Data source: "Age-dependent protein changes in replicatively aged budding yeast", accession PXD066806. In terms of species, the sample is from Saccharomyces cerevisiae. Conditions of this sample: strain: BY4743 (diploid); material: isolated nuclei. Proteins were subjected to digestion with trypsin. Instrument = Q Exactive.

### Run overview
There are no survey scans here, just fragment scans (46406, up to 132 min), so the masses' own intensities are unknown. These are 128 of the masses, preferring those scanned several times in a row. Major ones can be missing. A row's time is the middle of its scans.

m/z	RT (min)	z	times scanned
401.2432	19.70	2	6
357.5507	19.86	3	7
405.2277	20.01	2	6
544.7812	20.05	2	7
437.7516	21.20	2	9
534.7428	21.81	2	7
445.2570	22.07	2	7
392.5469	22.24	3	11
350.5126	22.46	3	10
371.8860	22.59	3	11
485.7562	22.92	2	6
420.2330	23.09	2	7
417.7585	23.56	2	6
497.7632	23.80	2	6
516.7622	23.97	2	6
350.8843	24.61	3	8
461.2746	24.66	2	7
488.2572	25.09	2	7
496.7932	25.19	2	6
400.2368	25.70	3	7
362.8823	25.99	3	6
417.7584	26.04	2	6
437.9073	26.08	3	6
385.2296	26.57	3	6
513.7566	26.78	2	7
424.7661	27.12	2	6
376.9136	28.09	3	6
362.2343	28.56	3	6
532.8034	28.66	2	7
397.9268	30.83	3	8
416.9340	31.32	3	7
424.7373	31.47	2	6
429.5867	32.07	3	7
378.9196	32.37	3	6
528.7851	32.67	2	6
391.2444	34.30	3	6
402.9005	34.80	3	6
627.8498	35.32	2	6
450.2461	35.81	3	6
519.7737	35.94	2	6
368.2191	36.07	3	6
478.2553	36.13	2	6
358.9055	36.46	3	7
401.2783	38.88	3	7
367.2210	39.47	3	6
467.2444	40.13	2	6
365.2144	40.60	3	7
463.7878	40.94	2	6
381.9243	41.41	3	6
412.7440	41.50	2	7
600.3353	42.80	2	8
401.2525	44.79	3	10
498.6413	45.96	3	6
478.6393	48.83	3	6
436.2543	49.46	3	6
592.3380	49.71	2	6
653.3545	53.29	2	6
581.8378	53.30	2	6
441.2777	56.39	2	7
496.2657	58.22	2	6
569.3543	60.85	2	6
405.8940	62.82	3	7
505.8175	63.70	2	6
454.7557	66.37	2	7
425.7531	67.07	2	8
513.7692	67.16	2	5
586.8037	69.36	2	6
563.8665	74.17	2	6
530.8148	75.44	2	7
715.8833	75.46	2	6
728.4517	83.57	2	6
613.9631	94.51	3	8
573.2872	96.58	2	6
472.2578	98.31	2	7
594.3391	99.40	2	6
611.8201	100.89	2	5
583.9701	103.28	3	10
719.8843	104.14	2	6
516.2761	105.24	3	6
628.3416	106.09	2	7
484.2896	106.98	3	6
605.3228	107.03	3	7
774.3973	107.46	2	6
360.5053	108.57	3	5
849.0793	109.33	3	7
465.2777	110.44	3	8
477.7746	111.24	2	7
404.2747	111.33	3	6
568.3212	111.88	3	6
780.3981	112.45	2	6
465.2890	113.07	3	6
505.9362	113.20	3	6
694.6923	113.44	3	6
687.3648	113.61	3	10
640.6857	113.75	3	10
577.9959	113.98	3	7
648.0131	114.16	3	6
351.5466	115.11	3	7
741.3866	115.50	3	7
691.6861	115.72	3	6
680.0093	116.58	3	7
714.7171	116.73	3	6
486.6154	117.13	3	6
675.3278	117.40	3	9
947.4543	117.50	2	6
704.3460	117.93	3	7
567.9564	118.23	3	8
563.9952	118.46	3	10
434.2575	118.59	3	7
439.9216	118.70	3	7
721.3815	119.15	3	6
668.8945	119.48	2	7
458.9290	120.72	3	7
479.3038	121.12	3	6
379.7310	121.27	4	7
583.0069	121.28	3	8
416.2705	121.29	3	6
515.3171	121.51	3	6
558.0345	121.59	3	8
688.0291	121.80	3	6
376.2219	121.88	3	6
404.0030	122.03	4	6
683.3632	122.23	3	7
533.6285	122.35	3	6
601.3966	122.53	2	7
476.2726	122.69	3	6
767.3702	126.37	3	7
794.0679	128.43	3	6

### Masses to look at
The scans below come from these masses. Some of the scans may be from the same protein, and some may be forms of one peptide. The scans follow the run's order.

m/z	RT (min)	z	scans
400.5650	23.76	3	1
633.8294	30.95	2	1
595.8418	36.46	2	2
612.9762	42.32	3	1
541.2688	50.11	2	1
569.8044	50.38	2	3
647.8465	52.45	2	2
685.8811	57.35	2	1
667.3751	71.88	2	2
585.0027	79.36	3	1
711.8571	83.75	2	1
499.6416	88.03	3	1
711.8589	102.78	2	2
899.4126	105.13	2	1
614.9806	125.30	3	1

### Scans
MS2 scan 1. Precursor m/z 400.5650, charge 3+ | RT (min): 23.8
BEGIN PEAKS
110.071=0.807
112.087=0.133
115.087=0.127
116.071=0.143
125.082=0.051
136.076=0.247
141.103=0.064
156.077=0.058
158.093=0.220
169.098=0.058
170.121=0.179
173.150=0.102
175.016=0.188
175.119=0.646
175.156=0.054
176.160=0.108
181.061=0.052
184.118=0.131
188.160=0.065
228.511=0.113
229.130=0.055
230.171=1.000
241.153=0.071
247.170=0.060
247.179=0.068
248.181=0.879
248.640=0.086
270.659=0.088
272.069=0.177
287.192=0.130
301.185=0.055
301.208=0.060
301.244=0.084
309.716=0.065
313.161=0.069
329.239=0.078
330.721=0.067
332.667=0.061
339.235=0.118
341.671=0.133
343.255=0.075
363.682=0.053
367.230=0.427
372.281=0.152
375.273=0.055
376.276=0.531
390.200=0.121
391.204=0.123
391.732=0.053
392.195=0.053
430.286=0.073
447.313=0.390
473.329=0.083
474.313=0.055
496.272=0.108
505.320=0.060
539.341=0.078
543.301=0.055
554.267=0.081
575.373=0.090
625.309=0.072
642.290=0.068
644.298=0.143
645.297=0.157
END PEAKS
Proposed sequence: [+229.1629]-HEEGAAK[+229.1629] (0.99)
Source protein: Putative methyltransferase YGR283C (YGR283C, P53336)
Labelled peaks:
| m/z | ion |
|---|---|
| 230.171 | intact tag |
| 110.071 | immonium H |
| 376.276 | y(1) |
| 367.230 | b(1) |
| 447.313 | y(2) |
| 341.671 | b(4)^2 |
| 184.118 | b(1)^2 |
| 339.235 | a(1) |
| 496.272 | b(2) |
| 575.373 | y(4) |
| 248.640 | b(2)^2 |
| 430.286 | y(2)-NH3 |
| 625.309 | b(3) |
| 313.161 | b(3)^2 |
| 332.667 | b(4)-H2O^2 |

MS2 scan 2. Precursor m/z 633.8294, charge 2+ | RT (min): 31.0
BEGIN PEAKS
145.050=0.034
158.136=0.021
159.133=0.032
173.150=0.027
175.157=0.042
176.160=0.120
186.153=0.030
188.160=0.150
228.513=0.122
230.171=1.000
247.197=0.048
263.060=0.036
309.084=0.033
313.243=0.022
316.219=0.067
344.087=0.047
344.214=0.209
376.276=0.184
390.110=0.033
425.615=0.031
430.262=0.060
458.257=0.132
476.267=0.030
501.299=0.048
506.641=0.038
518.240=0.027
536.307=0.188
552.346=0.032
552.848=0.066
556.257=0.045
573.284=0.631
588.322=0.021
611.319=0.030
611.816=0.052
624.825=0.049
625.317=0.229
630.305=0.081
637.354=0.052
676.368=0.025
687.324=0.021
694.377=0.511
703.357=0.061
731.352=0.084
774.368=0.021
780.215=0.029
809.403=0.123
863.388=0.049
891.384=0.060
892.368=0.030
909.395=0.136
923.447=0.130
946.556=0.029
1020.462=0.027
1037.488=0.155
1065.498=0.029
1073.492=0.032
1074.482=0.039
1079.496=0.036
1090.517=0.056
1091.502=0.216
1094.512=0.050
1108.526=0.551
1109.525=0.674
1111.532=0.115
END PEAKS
Proposed sequence: [+229.1629]-NNDGTC[+57.0215]K[+229.1629] (0.99)
Source protein: Glucan 1,3-beta-glucosidase (BGL2, P15703)
Labelled peaks:
| m/z | ion |
|---|---|
| 230.171 | intact tag |
| 573.284 | b(3) |
| 694.377 | y(4) |
| 625.317 | prec-NH3^2 |
| 344.214 | b(1) |
| 536.307 | y(2) |
| 376.276 | y(1) |
| 458.257 | b(2) |
| 923.447 | y(6) |
| 809.403 | y(5) |
| 731.352 | b(5) |
| 630.305 | b(4) |
| 316.219 | a(1) |
| 703.357 | a(5) |
| 430.262 | a(2) |
| 891.384 | b(6) |
| 637.354 | y(3) |
| 624.825 | prec-H2O^2 |
| 863.388 | a(6) |
| 556.257 | b(3)-NH3 |
| 676.368 | y(4)-H2O |

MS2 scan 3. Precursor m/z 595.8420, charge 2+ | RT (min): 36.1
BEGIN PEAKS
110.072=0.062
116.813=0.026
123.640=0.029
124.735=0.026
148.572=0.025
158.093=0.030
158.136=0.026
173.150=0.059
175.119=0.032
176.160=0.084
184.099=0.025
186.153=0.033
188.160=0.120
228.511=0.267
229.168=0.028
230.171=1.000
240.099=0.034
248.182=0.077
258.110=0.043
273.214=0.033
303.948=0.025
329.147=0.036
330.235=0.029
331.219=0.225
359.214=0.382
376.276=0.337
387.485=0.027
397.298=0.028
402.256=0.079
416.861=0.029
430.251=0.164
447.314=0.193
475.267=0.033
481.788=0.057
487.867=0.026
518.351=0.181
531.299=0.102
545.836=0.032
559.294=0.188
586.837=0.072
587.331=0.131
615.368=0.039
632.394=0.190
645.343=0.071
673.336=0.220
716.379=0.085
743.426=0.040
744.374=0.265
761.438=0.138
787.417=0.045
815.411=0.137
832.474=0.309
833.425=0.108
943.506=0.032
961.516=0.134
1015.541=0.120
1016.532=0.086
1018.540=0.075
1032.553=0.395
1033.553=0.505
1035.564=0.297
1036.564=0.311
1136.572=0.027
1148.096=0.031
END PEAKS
Proposed sequence: [+229.1629]-EAENAAK[+229.1629] (0.99)
Source protein: Asparagine--tRNA ligase, cytoplasmic (DED81, P38707)
Labelled peaks:
| m/z | ion |
|---|---|
| 230.171 | intact tag |
| 359.214 | b(1) |
| 376.276 | y(1) |
| 832.474 | y(6) |
| 744.374 | b(5) |
| 331.219 | a(1) |
| 673.336 | b(4) |
| 447.314 | y(2) |
| 632.394 | y(4) |
| 559.294 | b(3) |
| 518.351 | y(3) |
| 430.251 | b(2) |
| 761.438 | y(5) |
| 815.411 | b(6) |
| 587.331 | prec-NH3^2 |
| 531.299 | a(3) |
| 716.379 | a(5) |
| 402.256 | a(2) |
| 586.837 | prec-H2O^2 |
| 645.343 | a(4) |
| 787.417 | a(6) |
| 743.426 | y(5)-H2O |
| 615.368 | y(4)-NH3 |

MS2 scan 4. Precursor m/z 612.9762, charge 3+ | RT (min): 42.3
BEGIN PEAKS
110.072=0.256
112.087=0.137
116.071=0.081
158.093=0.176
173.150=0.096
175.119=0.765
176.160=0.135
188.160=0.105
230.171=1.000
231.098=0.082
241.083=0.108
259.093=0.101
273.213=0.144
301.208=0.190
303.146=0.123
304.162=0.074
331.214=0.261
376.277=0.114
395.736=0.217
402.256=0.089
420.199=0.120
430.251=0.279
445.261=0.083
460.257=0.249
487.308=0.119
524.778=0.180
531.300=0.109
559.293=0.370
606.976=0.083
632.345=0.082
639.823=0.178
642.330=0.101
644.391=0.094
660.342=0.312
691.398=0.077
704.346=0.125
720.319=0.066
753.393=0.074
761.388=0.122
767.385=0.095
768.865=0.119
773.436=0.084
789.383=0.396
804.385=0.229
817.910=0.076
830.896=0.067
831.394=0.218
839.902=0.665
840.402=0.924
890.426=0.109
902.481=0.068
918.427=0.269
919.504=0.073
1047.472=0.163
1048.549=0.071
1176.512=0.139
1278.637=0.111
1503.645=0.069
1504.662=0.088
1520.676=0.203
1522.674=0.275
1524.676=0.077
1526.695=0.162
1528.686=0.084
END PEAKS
Proposed sequence: [+229.1629]-AEETEEEEK[+229.1629]ER (0.99)
Source protein: GTP cyclohydrolase 1 (FOL2, P51601)
Labelled peaks:
| m/z | ion |
|---|---|
| 230.171 | intact tag |
| 175.119 | y(1) |
| 789.383 | b(5) |
| 559.293 | b(3) |
| 660.342 | b(4) |
| 430.251 | b(2) |
| 918.427 | b(6) |
| 331.214 | y(3)^2 |
| 460.257 | y(5)^2 |
| 395.736 | y(4)^2 |
| 301.208 | b(1) |
| 524.778 | y(6)^2 |
| 639.823 | y(8)^2 |
| 158.093 | y(1)-NH3 |
| 1047.472 | b(7) |
| 273.213 | a(1) |
| 1176.512 | b(8) |
| 112.087 | immonium R-NH3 |
| 704.346 | y(9)^2 |
| 761.388 | a(5) |
| 768.865 | y(10)^2 |
| 487.308 | internal-EK[+229.1629] |
| 1278.637 | y(8) |
| 890.426 | a(6) |
| 531.300 | a(3) |
| 241.083 | internal-EE-H2O |
| 259.093 | internal-EE |
| 642.330 | b(4)-H2O |
| 767.385 | b(9)^2 |
| 644.391 | y(3)-NH3 |
| 402.256 | a(2) |
| 773.436 | y(4)-NH3 |
| 606.976 | prec-H2O^3 |
| 231.098 | internal-ET |
| 632.345 | a(4) |
| 304.162 | y(2) |
| 919.504 | y(5) |
| 1048.549 | y(6) |
| 902.481 | y(5)-NH3 |

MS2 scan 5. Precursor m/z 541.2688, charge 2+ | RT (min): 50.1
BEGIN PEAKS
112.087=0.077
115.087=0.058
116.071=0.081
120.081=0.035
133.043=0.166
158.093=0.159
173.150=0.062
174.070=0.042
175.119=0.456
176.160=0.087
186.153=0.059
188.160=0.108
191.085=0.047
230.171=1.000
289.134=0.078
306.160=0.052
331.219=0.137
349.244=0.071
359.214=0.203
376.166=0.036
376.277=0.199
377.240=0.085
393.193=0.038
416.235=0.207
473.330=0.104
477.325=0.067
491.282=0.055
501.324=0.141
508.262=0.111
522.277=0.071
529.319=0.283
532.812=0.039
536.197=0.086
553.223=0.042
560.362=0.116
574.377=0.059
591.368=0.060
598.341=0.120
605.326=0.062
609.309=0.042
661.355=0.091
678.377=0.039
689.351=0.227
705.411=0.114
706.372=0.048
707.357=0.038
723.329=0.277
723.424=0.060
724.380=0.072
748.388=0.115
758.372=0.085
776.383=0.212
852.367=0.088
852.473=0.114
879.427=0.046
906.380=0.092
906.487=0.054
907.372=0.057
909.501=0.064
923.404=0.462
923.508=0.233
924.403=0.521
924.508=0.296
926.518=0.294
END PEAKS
Proposed sequence: [+229.1629]-EGIC[+57.0215]SMR (0.99)
Source protein: Glucan 1,3-beta-glucosidase (BGL2, P15703)
Labelled peaks:
| m/z | ion |
|---|---|
| 230.171 | intact tag |
| 175.119 | y(1) |
| 529.319 | b(3) |
| 723.329 | y(6) |
| 689.351 | b(4) |
| 776.383 | b(5) |
| 416.235 | b(2) |
| 359.214 | b(1) |
| 133.043 | immonium C(cam) |
| 158.093 | y(1)-NH3 |
| 501.324 | a(3) |
| 331.219 | a(1) |
| 748.388 | a(5) |
| 661.355 | a(4) |
| 536.197 | y(4)-NH3 |
| 758.372 | b(5)-H2O |
| 289.134 | y(2)-NH3 |
| 112.087 | immonium R-NH3 |
| 306.160 | y(2) |
| 553.223 | y(4) |
| 393.193 | y(3) |
| 376.166 | y(3)-NH3 |

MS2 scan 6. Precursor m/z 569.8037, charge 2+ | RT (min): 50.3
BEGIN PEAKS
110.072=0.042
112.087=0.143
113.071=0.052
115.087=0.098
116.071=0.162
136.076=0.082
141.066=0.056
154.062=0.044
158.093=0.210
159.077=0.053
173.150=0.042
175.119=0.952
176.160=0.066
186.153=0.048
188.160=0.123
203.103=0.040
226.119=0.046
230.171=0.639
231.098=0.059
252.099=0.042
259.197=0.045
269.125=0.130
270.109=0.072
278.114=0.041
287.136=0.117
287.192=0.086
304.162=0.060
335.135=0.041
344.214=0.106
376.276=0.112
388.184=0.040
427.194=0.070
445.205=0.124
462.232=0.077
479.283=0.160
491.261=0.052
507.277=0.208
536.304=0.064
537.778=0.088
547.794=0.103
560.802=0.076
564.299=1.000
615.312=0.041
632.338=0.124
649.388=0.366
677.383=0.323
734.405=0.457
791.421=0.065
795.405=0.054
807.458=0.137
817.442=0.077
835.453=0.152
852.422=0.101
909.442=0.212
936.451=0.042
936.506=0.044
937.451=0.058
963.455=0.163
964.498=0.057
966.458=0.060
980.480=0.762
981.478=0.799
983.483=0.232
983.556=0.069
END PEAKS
Proposed sequence: [+229.1629]-GGYGIGTER (0.99)
Source protein: Asparagine--tRNA ligase, cytoplasmic (DED81, P38707)
Labelled peaks:
| m/z | ion |
|---|---|
| 564.299 | b(4) |
| 175.119 | y(1) |
| 230.171 | intact tag |
| 734.405 | b(6) |
| 649.388 | a(5) |
| 677.383 | b(5) |
| 158.093 | y(1)-NH3 |
| 507.277 | b(3) |
| 479.283 | a(3) |
| 835.453 | b(7) |
| 112.087 | immonium R-NH3 |
| 807.458 | a(7) |
| 445.205 | y(4)-NH3 |
| 632.338 | y(6) |
| 287.136 | y(2)-NH3 |
| 344.214 | b(2) |
| 852.422 | y(8) |
| 287.192 | b(1) |
| 136.076 | immonium Y |
| 462.232 | y(4) |
| 817.442 | b(7)-H2O |
| 560.802 | prec-H2O^2 |
| 536.304 | a(4) |
| 304.162 | y(2) |
| 231.098 | internal-TE |
| 964.498 | b(8) |
| 141.066 | internal-GT-H2O |
| 795.405 | y(7) |
| 159.077 | internal-GT |
| 259.197 | a(1) |
| 936.506 | a(8) |
| 615.312 | y(6)-NH3 |
| 278.114 | internal-GYG |
| 203.103 | internal-TE-CO |
| 388.184 | y(3)-NH3 |

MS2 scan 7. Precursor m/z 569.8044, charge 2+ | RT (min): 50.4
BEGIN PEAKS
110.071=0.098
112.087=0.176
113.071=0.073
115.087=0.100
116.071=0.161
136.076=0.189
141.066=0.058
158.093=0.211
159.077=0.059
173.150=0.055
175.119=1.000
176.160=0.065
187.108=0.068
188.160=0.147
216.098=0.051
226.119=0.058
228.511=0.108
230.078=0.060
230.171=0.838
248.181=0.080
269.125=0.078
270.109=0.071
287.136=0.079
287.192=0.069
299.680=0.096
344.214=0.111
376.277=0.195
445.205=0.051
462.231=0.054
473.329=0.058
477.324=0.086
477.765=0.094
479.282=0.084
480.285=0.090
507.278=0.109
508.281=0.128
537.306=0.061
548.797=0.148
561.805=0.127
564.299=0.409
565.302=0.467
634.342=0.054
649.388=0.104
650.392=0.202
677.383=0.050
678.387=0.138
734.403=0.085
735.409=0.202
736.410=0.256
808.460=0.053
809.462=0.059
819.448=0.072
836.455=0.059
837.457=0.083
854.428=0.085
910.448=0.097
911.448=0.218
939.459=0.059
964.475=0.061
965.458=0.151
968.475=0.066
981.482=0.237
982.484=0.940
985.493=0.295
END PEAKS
Same precursor as scan 6 and at about the same time. Recurring here: scan 6's b(1), b(2), b(3), b(4), b(5), b(6), y(1) and y(4).
Proposed sequence: [+229.1629]-GGYGIGTER (0.99)
Source protein: Asparagine--tRNA ligase, cytoplasmic (DED81, P38707)
Labelled peaks:
| m/z | ion |
|---|---|
| 175.119 | y(1) |
| 230.171 | intact tag |
| 564.299 | b(4) |
| 158.093 | y(1)-NH3 |
| 136.076 | immonium Y |
| 112.087 | immonium R-NH3 |
| 344.214 | b(2) |
| 507.278 | b(3) |
| 649.388 | a(5) |
| 734.403 | b(6) |
| 479.282 | a(3) |
| 287.136 | y(2)-NH3 |
| 287.192 | b(1) |
| 462.231 | y(4) |
| 445.205 | y(4)-NH3 |
| 677.383 | b(5) |

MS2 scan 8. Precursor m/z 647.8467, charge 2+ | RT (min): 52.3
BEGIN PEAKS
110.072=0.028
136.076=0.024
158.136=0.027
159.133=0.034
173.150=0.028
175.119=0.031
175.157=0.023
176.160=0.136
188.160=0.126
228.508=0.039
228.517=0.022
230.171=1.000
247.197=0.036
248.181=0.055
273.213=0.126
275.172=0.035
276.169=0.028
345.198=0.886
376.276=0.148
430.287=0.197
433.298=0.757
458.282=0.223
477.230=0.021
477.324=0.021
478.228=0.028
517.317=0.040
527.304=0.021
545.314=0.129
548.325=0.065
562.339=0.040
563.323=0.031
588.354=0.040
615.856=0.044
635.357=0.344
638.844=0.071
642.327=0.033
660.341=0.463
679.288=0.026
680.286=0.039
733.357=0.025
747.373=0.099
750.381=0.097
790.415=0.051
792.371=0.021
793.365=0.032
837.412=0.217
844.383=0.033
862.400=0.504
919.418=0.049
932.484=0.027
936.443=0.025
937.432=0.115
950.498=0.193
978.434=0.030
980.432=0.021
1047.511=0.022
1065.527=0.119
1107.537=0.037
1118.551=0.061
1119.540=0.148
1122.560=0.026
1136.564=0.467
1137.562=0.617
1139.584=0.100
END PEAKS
Proposed sequence: [+229.1629]-DISDSDGK[+229.1629] (0.99)
Source protein: Glucan 1,3-beta-glucosidase (BGL2, P15703)
Labelled peaks:
| m/z | ion |
|---|---|
| 230.171 | intact tag |
| 345.198 | b(1) |
| 433.298 | y(2) |
| 862.400 | b(6) |
| 660.341 | b(4) |
| 635.357 | y(4) |
| 458.282 | b(2) |
| 837.412 | y(6) |
| 430.287 | a(2) |
| 950.498 | y(7) |
| 376.276 | y(1) |
| 545.314 | b(3) |
| 747.373 | b(5) |
| 750.381 | y(5) |
| 638.844 | prec-H2O^2 |
| 548.325 | y(3) |
| 919.418 | b(7) |
| 517.317 | a(3) |
| 844.383 | b(6)-H2O |
| 642.327 | b(4)-H2O |
| 932.484 | y(7)-H2O |
| 733.357 | y(5)-NH3 |
| 527.304 | b(3)-H2O |

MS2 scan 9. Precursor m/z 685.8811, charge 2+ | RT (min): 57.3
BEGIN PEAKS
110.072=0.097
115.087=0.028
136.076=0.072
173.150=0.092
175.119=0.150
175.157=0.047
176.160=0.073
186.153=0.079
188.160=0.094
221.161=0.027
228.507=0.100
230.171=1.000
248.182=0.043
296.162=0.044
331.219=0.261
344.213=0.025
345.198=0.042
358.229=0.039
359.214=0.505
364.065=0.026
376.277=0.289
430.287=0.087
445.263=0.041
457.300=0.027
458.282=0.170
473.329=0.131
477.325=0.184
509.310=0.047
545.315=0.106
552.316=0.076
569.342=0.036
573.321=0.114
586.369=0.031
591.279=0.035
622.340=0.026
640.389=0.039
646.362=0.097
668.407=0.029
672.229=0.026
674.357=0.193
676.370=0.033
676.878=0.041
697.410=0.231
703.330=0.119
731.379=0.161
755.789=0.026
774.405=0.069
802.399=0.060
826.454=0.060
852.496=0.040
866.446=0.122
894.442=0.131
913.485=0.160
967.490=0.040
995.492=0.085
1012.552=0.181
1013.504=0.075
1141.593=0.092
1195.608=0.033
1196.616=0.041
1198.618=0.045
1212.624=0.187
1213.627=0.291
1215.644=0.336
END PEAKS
Proposed sequence: [+229.1629]-EVSEGYTK[+229.1629] (0.99)
Source protein: Putative methyltransferase YGR283C (YGR283C, P53336)
Labelled peaks:
| m/z | ion |
|---|---|
| 230.171 | intact tag |
| 359.214 | b(1) |
| 376.277 | y(1) |
| 331.219 | a(1) |
| 697.410 | y(4) |
| 674.357 | b(4) |
| 477.325 | y(2) |
| 1012.552 | y(7) |
| 458.282 | b(2) |
| 731.379 | b(5) |
| 913.485 | y(6) |
| 894.442 | b(6) |
| 866.446 | a(6) |
| 545.315 | b(3) |
| 646.362 | a(4) |
| 430.287 | a(2) |
| 995.492 | b(7) |
| 136.076 | immonium Y |
| 826.454 | y(5) |
| 676.878 | prec-H2O^2 |
| 967.490 | a(7) |
| 640.389 | y(3) |

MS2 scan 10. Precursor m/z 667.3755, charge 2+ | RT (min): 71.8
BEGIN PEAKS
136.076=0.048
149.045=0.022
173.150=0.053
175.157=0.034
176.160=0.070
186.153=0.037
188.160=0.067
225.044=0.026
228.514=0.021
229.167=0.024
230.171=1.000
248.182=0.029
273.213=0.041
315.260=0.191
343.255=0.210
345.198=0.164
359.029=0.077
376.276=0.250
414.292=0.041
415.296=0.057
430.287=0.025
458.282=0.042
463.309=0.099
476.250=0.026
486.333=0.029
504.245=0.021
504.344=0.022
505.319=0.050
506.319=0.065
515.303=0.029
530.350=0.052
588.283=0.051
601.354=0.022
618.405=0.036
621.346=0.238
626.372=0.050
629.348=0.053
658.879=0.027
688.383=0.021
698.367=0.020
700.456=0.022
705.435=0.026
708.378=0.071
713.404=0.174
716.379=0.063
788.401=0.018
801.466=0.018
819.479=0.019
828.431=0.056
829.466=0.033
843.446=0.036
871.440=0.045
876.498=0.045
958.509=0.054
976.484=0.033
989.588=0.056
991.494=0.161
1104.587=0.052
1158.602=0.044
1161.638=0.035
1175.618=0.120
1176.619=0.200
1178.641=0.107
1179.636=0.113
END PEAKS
Proposed sequence: [+229.1629]-IYDSYSK[+229.1629] (0.99)
Source protein: Asparagine--tRNA ligase, cytoplasmic (DED81, P38707)
Labelled peaks:
| m/z | ion |
|---|---|
| 230.171 | intact tag |
| 376.276 | y(1) |
| 621.346 | b(3) |
| 343.255 | b(1) |
| 315.260 | a(1) |
| 713.404 | y(4) |
| 991.494 | y(6) |
| 463.309 | y(2) |
| 708.378 | b(4) |
| 506.319 | b(2) |
| 828.431 | y(5) |
| 626.372 | y(3) |
| 136.076 | immonium Y |
| 871.440 | b(5) |
| 843.446 | a(5) |
Probably mixed in: [+229.1629]-DLGNSLEK[+229.1629], charge 2, m/z 667.39; its peaks: b(2) 458.282, y(2) 505.319, b(3) 515.303, y(3) 618.405, b(4) 629.348, y(4) 705.435, b(5) 716.379, y(5) 819.479, b(6) 829.466, y(6) 876.498, b(7) 958.509, y(7) 989.588

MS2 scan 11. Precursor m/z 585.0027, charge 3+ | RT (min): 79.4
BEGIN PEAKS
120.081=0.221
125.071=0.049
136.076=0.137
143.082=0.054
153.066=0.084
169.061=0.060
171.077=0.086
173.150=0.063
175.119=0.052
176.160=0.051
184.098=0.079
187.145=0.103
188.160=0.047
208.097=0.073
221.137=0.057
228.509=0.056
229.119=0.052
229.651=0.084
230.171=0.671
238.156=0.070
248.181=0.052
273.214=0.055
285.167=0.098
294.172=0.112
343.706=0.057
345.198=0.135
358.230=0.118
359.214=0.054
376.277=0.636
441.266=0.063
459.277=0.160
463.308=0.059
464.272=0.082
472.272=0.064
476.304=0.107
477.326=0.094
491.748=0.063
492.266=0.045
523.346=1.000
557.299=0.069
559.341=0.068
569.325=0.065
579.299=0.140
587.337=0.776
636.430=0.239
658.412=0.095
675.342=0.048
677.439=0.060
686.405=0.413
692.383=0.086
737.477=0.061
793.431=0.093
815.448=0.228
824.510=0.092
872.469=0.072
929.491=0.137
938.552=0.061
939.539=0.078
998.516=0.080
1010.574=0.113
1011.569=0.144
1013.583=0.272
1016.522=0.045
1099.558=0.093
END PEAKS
Proposed sequence: [+229.1629]-QTQVEGGSTLFK[+229.1629] (0.99)
Source protein: Asparagine--tRNA ligase, cytoplasmic (DED81, P38707)
Labelled peaks:
| m/z | ion |
|---|---|
| 523.346 | y(2) |
| 587.337 | b(3) |
| 230.171 | intact tag |
| 376.277 | y(1) |
| 686.405 | b(4) |
| 636.430 | y(3) |
| 815.448 | b(5) |
| 120.081 | immonium F |
| 459.277 | b(2) |
| 929.491 | b(7) |
| 358.230 | b(1) |
| 658.412 | a(4) |
| 1099.558 | b(9)-H2O |
| 824.510 | y(5) |
| 998.516 | b(8)-H2O |
| 872.469 | b(6) |
| 559.341 | a(3) |
| 569.325 | b(3)-H2O |
| 441.266 | y(6)^2 |
| 737.477 | y(4) |
| 938.552 | y(7) |
| 229.119 | internal-VE |
| 1016.522 | b(8) |

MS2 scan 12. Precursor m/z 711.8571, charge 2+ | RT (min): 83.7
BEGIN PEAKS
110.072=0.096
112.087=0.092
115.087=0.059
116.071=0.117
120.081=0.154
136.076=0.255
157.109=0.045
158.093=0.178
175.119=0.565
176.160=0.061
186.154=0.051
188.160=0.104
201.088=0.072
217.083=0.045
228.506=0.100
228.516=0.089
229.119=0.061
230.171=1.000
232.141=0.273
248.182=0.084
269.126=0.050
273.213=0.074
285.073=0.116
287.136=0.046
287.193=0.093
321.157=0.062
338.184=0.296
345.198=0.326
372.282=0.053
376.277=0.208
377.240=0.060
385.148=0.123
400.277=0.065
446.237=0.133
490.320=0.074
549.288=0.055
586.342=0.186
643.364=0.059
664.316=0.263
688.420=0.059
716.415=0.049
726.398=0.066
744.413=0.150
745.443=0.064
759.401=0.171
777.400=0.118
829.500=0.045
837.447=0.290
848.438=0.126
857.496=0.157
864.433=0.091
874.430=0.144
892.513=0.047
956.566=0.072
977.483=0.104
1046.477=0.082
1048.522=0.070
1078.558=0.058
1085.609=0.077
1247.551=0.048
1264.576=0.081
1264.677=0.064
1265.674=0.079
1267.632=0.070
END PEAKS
Proposed sequence: [+229.1629]-FGDDIAEAAER (0.99)
Source protein: Asparagine--tRNA ligase, cytoplasmic (DED81, P38707)
Labelled peaks:
| m/z | ion |
|---|---|
| 230.171 | intact tag |
| 175.119 | y(1) |
| 664.316 | b(4) |
| 158.093 | y(1)-NH3 |
| 759.401 | y(7) |
| 120.081 | immonium F |
| 874.430 | y(8) |
| 446.237 | y(4) |
| 848.438 | b(6) |
| 777.400 | b(5) |
| 977.483 | b(7) |
| 112.087 | immonium R-NH3 |
| 1046.477 | y(10) |
| 1048.522 | b(8) |
| 377.240 | b(1) |
| 549.288 | b(3) |
| 287.136 | y(2)-NH3 |
| 157.109 | y(1)-H2O |

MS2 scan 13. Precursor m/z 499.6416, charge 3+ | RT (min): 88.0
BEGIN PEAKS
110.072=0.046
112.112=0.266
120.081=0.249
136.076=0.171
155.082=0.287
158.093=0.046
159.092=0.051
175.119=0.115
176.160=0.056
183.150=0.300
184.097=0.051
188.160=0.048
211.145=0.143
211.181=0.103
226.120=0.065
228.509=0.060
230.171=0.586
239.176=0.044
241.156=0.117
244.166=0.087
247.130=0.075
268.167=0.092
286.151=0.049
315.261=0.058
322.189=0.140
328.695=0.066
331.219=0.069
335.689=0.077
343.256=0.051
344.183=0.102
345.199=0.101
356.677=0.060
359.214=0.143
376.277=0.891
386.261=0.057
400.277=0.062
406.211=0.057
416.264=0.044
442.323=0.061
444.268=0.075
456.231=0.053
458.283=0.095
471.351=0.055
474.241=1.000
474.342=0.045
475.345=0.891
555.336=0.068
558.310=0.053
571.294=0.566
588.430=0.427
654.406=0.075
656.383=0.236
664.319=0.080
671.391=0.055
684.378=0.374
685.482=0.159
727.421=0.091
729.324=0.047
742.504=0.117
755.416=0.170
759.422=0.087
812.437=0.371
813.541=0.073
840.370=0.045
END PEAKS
Proposed sequence: [+229.1629]-EDPIAGPLVK[+229.1629] (0.99)
Source protein: Asparagine--tRNA ligase, cytoplasmic (DED81, P38707)
Labelled peaks:
| m/z | ion |
|---|---|
| 474.241 | b(2) |
| 376.277 | y(1) |
| 475.345 | y(2) |
| 230.171 | intact tag |
| 571.294 | b(3) |
| 588.430 | y(3) |
| 684.378 | b(4) |
| 812.437 | b(6) |
| 183.150 | internal-PI-CO |
| 155.082 | internal-GP |
| 656.383 | a(4) |
| 755.416 | b(5) |
| 685.482 | y(4) |
| 211.145 | internal-PI |
| 359.214 | b(1) |
| 742.504 | y(5) |
| 268.167 | internal-GPL |
| 727.421 | a(5) |
| 813.541 | y(6) |
| 331.219 | a(1) |
| 226.120 | internal-AGP |
| 456.231 | b(2)-H2O |

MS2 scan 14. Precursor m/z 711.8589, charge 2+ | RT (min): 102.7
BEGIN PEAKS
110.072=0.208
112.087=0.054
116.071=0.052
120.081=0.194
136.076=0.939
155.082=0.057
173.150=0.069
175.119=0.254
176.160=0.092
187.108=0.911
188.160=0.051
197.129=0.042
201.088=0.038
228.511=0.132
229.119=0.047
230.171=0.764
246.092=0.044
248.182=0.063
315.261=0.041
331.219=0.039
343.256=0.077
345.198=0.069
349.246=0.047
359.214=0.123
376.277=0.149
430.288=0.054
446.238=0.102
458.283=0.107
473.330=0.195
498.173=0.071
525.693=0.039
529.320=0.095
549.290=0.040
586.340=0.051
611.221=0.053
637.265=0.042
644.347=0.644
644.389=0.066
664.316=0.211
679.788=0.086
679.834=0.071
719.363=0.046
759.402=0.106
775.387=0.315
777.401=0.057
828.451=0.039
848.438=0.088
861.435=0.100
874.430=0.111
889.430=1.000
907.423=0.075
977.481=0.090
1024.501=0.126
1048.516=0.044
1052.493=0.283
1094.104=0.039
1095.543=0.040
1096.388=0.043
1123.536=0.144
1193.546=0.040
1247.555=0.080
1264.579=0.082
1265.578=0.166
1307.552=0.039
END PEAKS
Same precursor as scan 12, but 19 min later. The peaks in common include that scan's b(5), b(6), b(7), b(8), y(1), y(4), y(7) and y(8).
Proposed sequence: [+229.1629]-FGDDIAEAAER (0.90)
Source protein: Asparagine--tRNA ligase, cytoplasmic (DED81, P38707)
Labelled peaks:
| m/z | ion |
|---|---|
| 230.171 | intact tag |
| 175.119 | y(1) |
| 664.316 | b(4) |
| 120.081 | immonium F |
| 874.430 | y(8) |
| 759.402 | y(7) |
| 446.238 | y(4) |
| 977.481 | b(7) |
| 848.438 | b(6) |
| 777.401 | b(5) |
| 112.087 | immonium R-NH3 |
| 349.246 | a(1) |
| 1048.516 | b(8) |
| 549.290 | b(3) |

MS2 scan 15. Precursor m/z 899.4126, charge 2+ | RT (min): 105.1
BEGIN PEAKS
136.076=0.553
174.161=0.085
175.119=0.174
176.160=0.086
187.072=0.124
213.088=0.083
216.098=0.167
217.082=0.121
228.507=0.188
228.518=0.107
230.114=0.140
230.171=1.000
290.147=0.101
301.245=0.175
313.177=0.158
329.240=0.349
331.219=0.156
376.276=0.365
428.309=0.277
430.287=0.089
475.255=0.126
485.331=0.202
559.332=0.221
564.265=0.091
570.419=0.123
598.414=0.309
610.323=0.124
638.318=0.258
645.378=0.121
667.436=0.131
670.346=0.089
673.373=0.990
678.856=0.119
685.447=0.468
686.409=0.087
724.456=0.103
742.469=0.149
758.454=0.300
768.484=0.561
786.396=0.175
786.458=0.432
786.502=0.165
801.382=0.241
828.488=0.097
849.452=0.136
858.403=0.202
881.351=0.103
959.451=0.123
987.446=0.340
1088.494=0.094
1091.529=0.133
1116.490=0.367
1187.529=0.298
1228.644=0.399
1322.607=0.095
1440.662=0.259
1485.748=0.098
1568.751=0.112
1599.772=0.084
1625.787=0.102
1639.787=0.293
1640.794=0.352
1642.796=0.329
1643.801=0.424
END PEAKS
Proposed sequence: [+229.1629]-MNYYGEEAYLTQS (0.99)
Source protein: Asparagine--tRNA ligase, cytoplasmic (DED81, P38707)
Labelled peaks:
| m/z | ion |
|---|---|
| 230.171 | intact tag |
| 136.076 | immonium Y |
| 1116.490 | b(7) |
| 987.446 | b(6) |
| 1187.529 | b(8) |
| 638.318 | b(3) |
| 801.382 | b(4) |
| 858.403 | b(5) |
| 216.098 | y(2)-H2O |
| 475.255 | b(2) |
| 610.323 | a(3) |
| 959.451 | a(6) |
| 217.082 | y(2)-NH3 |
| 1088.494 | a(7) |

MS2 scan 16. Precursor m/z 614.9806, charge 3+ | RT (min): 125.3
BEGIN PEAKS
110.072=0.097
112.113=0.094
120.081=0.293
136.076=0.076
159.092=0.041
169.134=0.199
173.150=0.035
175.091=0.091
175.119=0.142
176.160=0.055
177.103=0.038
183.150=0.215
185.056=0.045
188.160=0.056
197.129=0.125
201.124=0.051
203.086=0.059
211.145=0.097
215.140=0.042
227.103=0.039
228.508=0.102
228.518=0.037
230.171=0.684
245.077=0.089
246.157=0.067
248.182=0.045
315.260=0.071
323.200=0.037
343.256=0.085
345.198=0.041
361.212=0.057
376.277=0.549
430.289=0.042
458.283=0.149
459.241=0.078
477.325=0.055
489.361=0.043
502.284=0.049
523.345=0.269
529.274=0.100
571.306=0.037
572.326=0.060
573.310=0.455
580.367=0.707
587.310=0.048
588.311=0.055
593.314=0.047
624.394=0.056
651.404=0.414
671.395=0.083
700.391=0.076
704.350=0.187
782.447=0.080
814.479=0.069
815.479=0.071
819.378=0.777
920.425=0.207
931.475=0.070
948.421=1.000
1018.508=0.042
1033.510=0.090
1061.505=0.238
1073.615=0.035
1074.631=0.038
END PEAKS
Proposed sequence: [+229.1629]-IDDMDELMAGFK[+229.1629] (0.99)
Source protein: Asparagine--tRNA ligase, cytoplasmic (DED81, P38707)
Labelled peaks:
| m/z | ion |
|---|---|
| 948.421 | b(6) |
| 819.378 | b(5) |
| 580.367 | y(3) |
| 230.171 | intact tag |
| 376.277 | y(1) |
| 573.310 | b(3) |
| 651.404 | y(4) |
| 120.081 | immonium F |
| 523.345 | y(2) |
| 1061.505 | b(7) |
| 920.425 | a(6) |
| 704.350 | b(4) |
| 458.283 | b(2) |
| 175.091 | internal-MA-CO |
| 1033.510 | a(7) |
| 245.077 | internal-DE |
| 343.256 | b(1) |
| 782.447 | y(5) |
| 315.260 | a(1) |
| 203.086 | internal-MA |
| 430.289 | a(2) |

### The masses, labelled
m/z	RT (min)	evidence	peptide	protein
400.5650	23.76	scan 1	[+229.1629]-HEEGAAK[+229.1629]	YGR283C
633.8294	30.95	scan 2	[+229.1629]-NNDGTC[+57.0215]K[+229.1629]	BGL2
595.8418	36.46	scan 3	[+229.1629]-EAENAAK[+229.1629]	DED81
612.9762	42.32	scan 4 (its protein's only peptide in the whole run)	[+229.1629]-AEETEEEEK[+229.1629]ER	FOL2 (rests on one peptide)
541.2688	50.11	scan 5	[+229.1629]-EGIC[+57.0215]SMR	BGL2
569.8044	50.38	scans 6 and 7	[+229.1629]-GGYGIGTER	DED81
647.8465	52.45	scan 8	[+229.1629]-DISDSDGK[+229.1629]	BGL2
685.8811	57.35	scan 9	[+229.1629]-EVSEGYTK[+229.1629]	YGR283C
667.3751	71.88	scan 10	[+229.1629]-IYDSYSK[+229.1629]	DED81
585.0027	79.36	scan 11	[+229.1629]-QTQVEGGSTLFK[+229.1629]	DED81
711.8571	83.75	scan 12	[+229.1629]-FGDDIAEAAER	DED81
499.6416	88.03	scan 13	[+229.1629]-EDPIAGPLVK[+229.1629]	DED81
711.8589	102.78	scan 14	[+229.1629]-FGDDIAEAAER	DED81
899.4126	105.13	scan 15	[+229.1629]-MNYYGEEAYLTQS	DED81
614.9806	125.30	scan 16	[+229.1629]-IDDMDELMAGFK[+229.1629]	DED81

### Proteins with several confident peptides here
- Scans 1 and 9: 2 peptides of Putative methyltransferase YGR283C (YGR283C, P53336). These scans cover residues 12-18 and 230-237 of its 341 residues.
- Scans 2, 5 and 8: 3 peptides of Glucan 1,3-beta-glucosidase (BGL2, P15703). These scans cover residues 35-41, 149-156 and 259-265 of its 313 residues.
- Scans 3, 6, 7, 10, 11, 12, 13, 14, 15 and 16: 8 peptides of Asparagine--tRNA ligase, cytoplasmic (DED81, P38707). These scans cover residues 92-98, 121-127, 280-304, 372-381, 421-431, 485-496 and 520-528 of its 554 residues.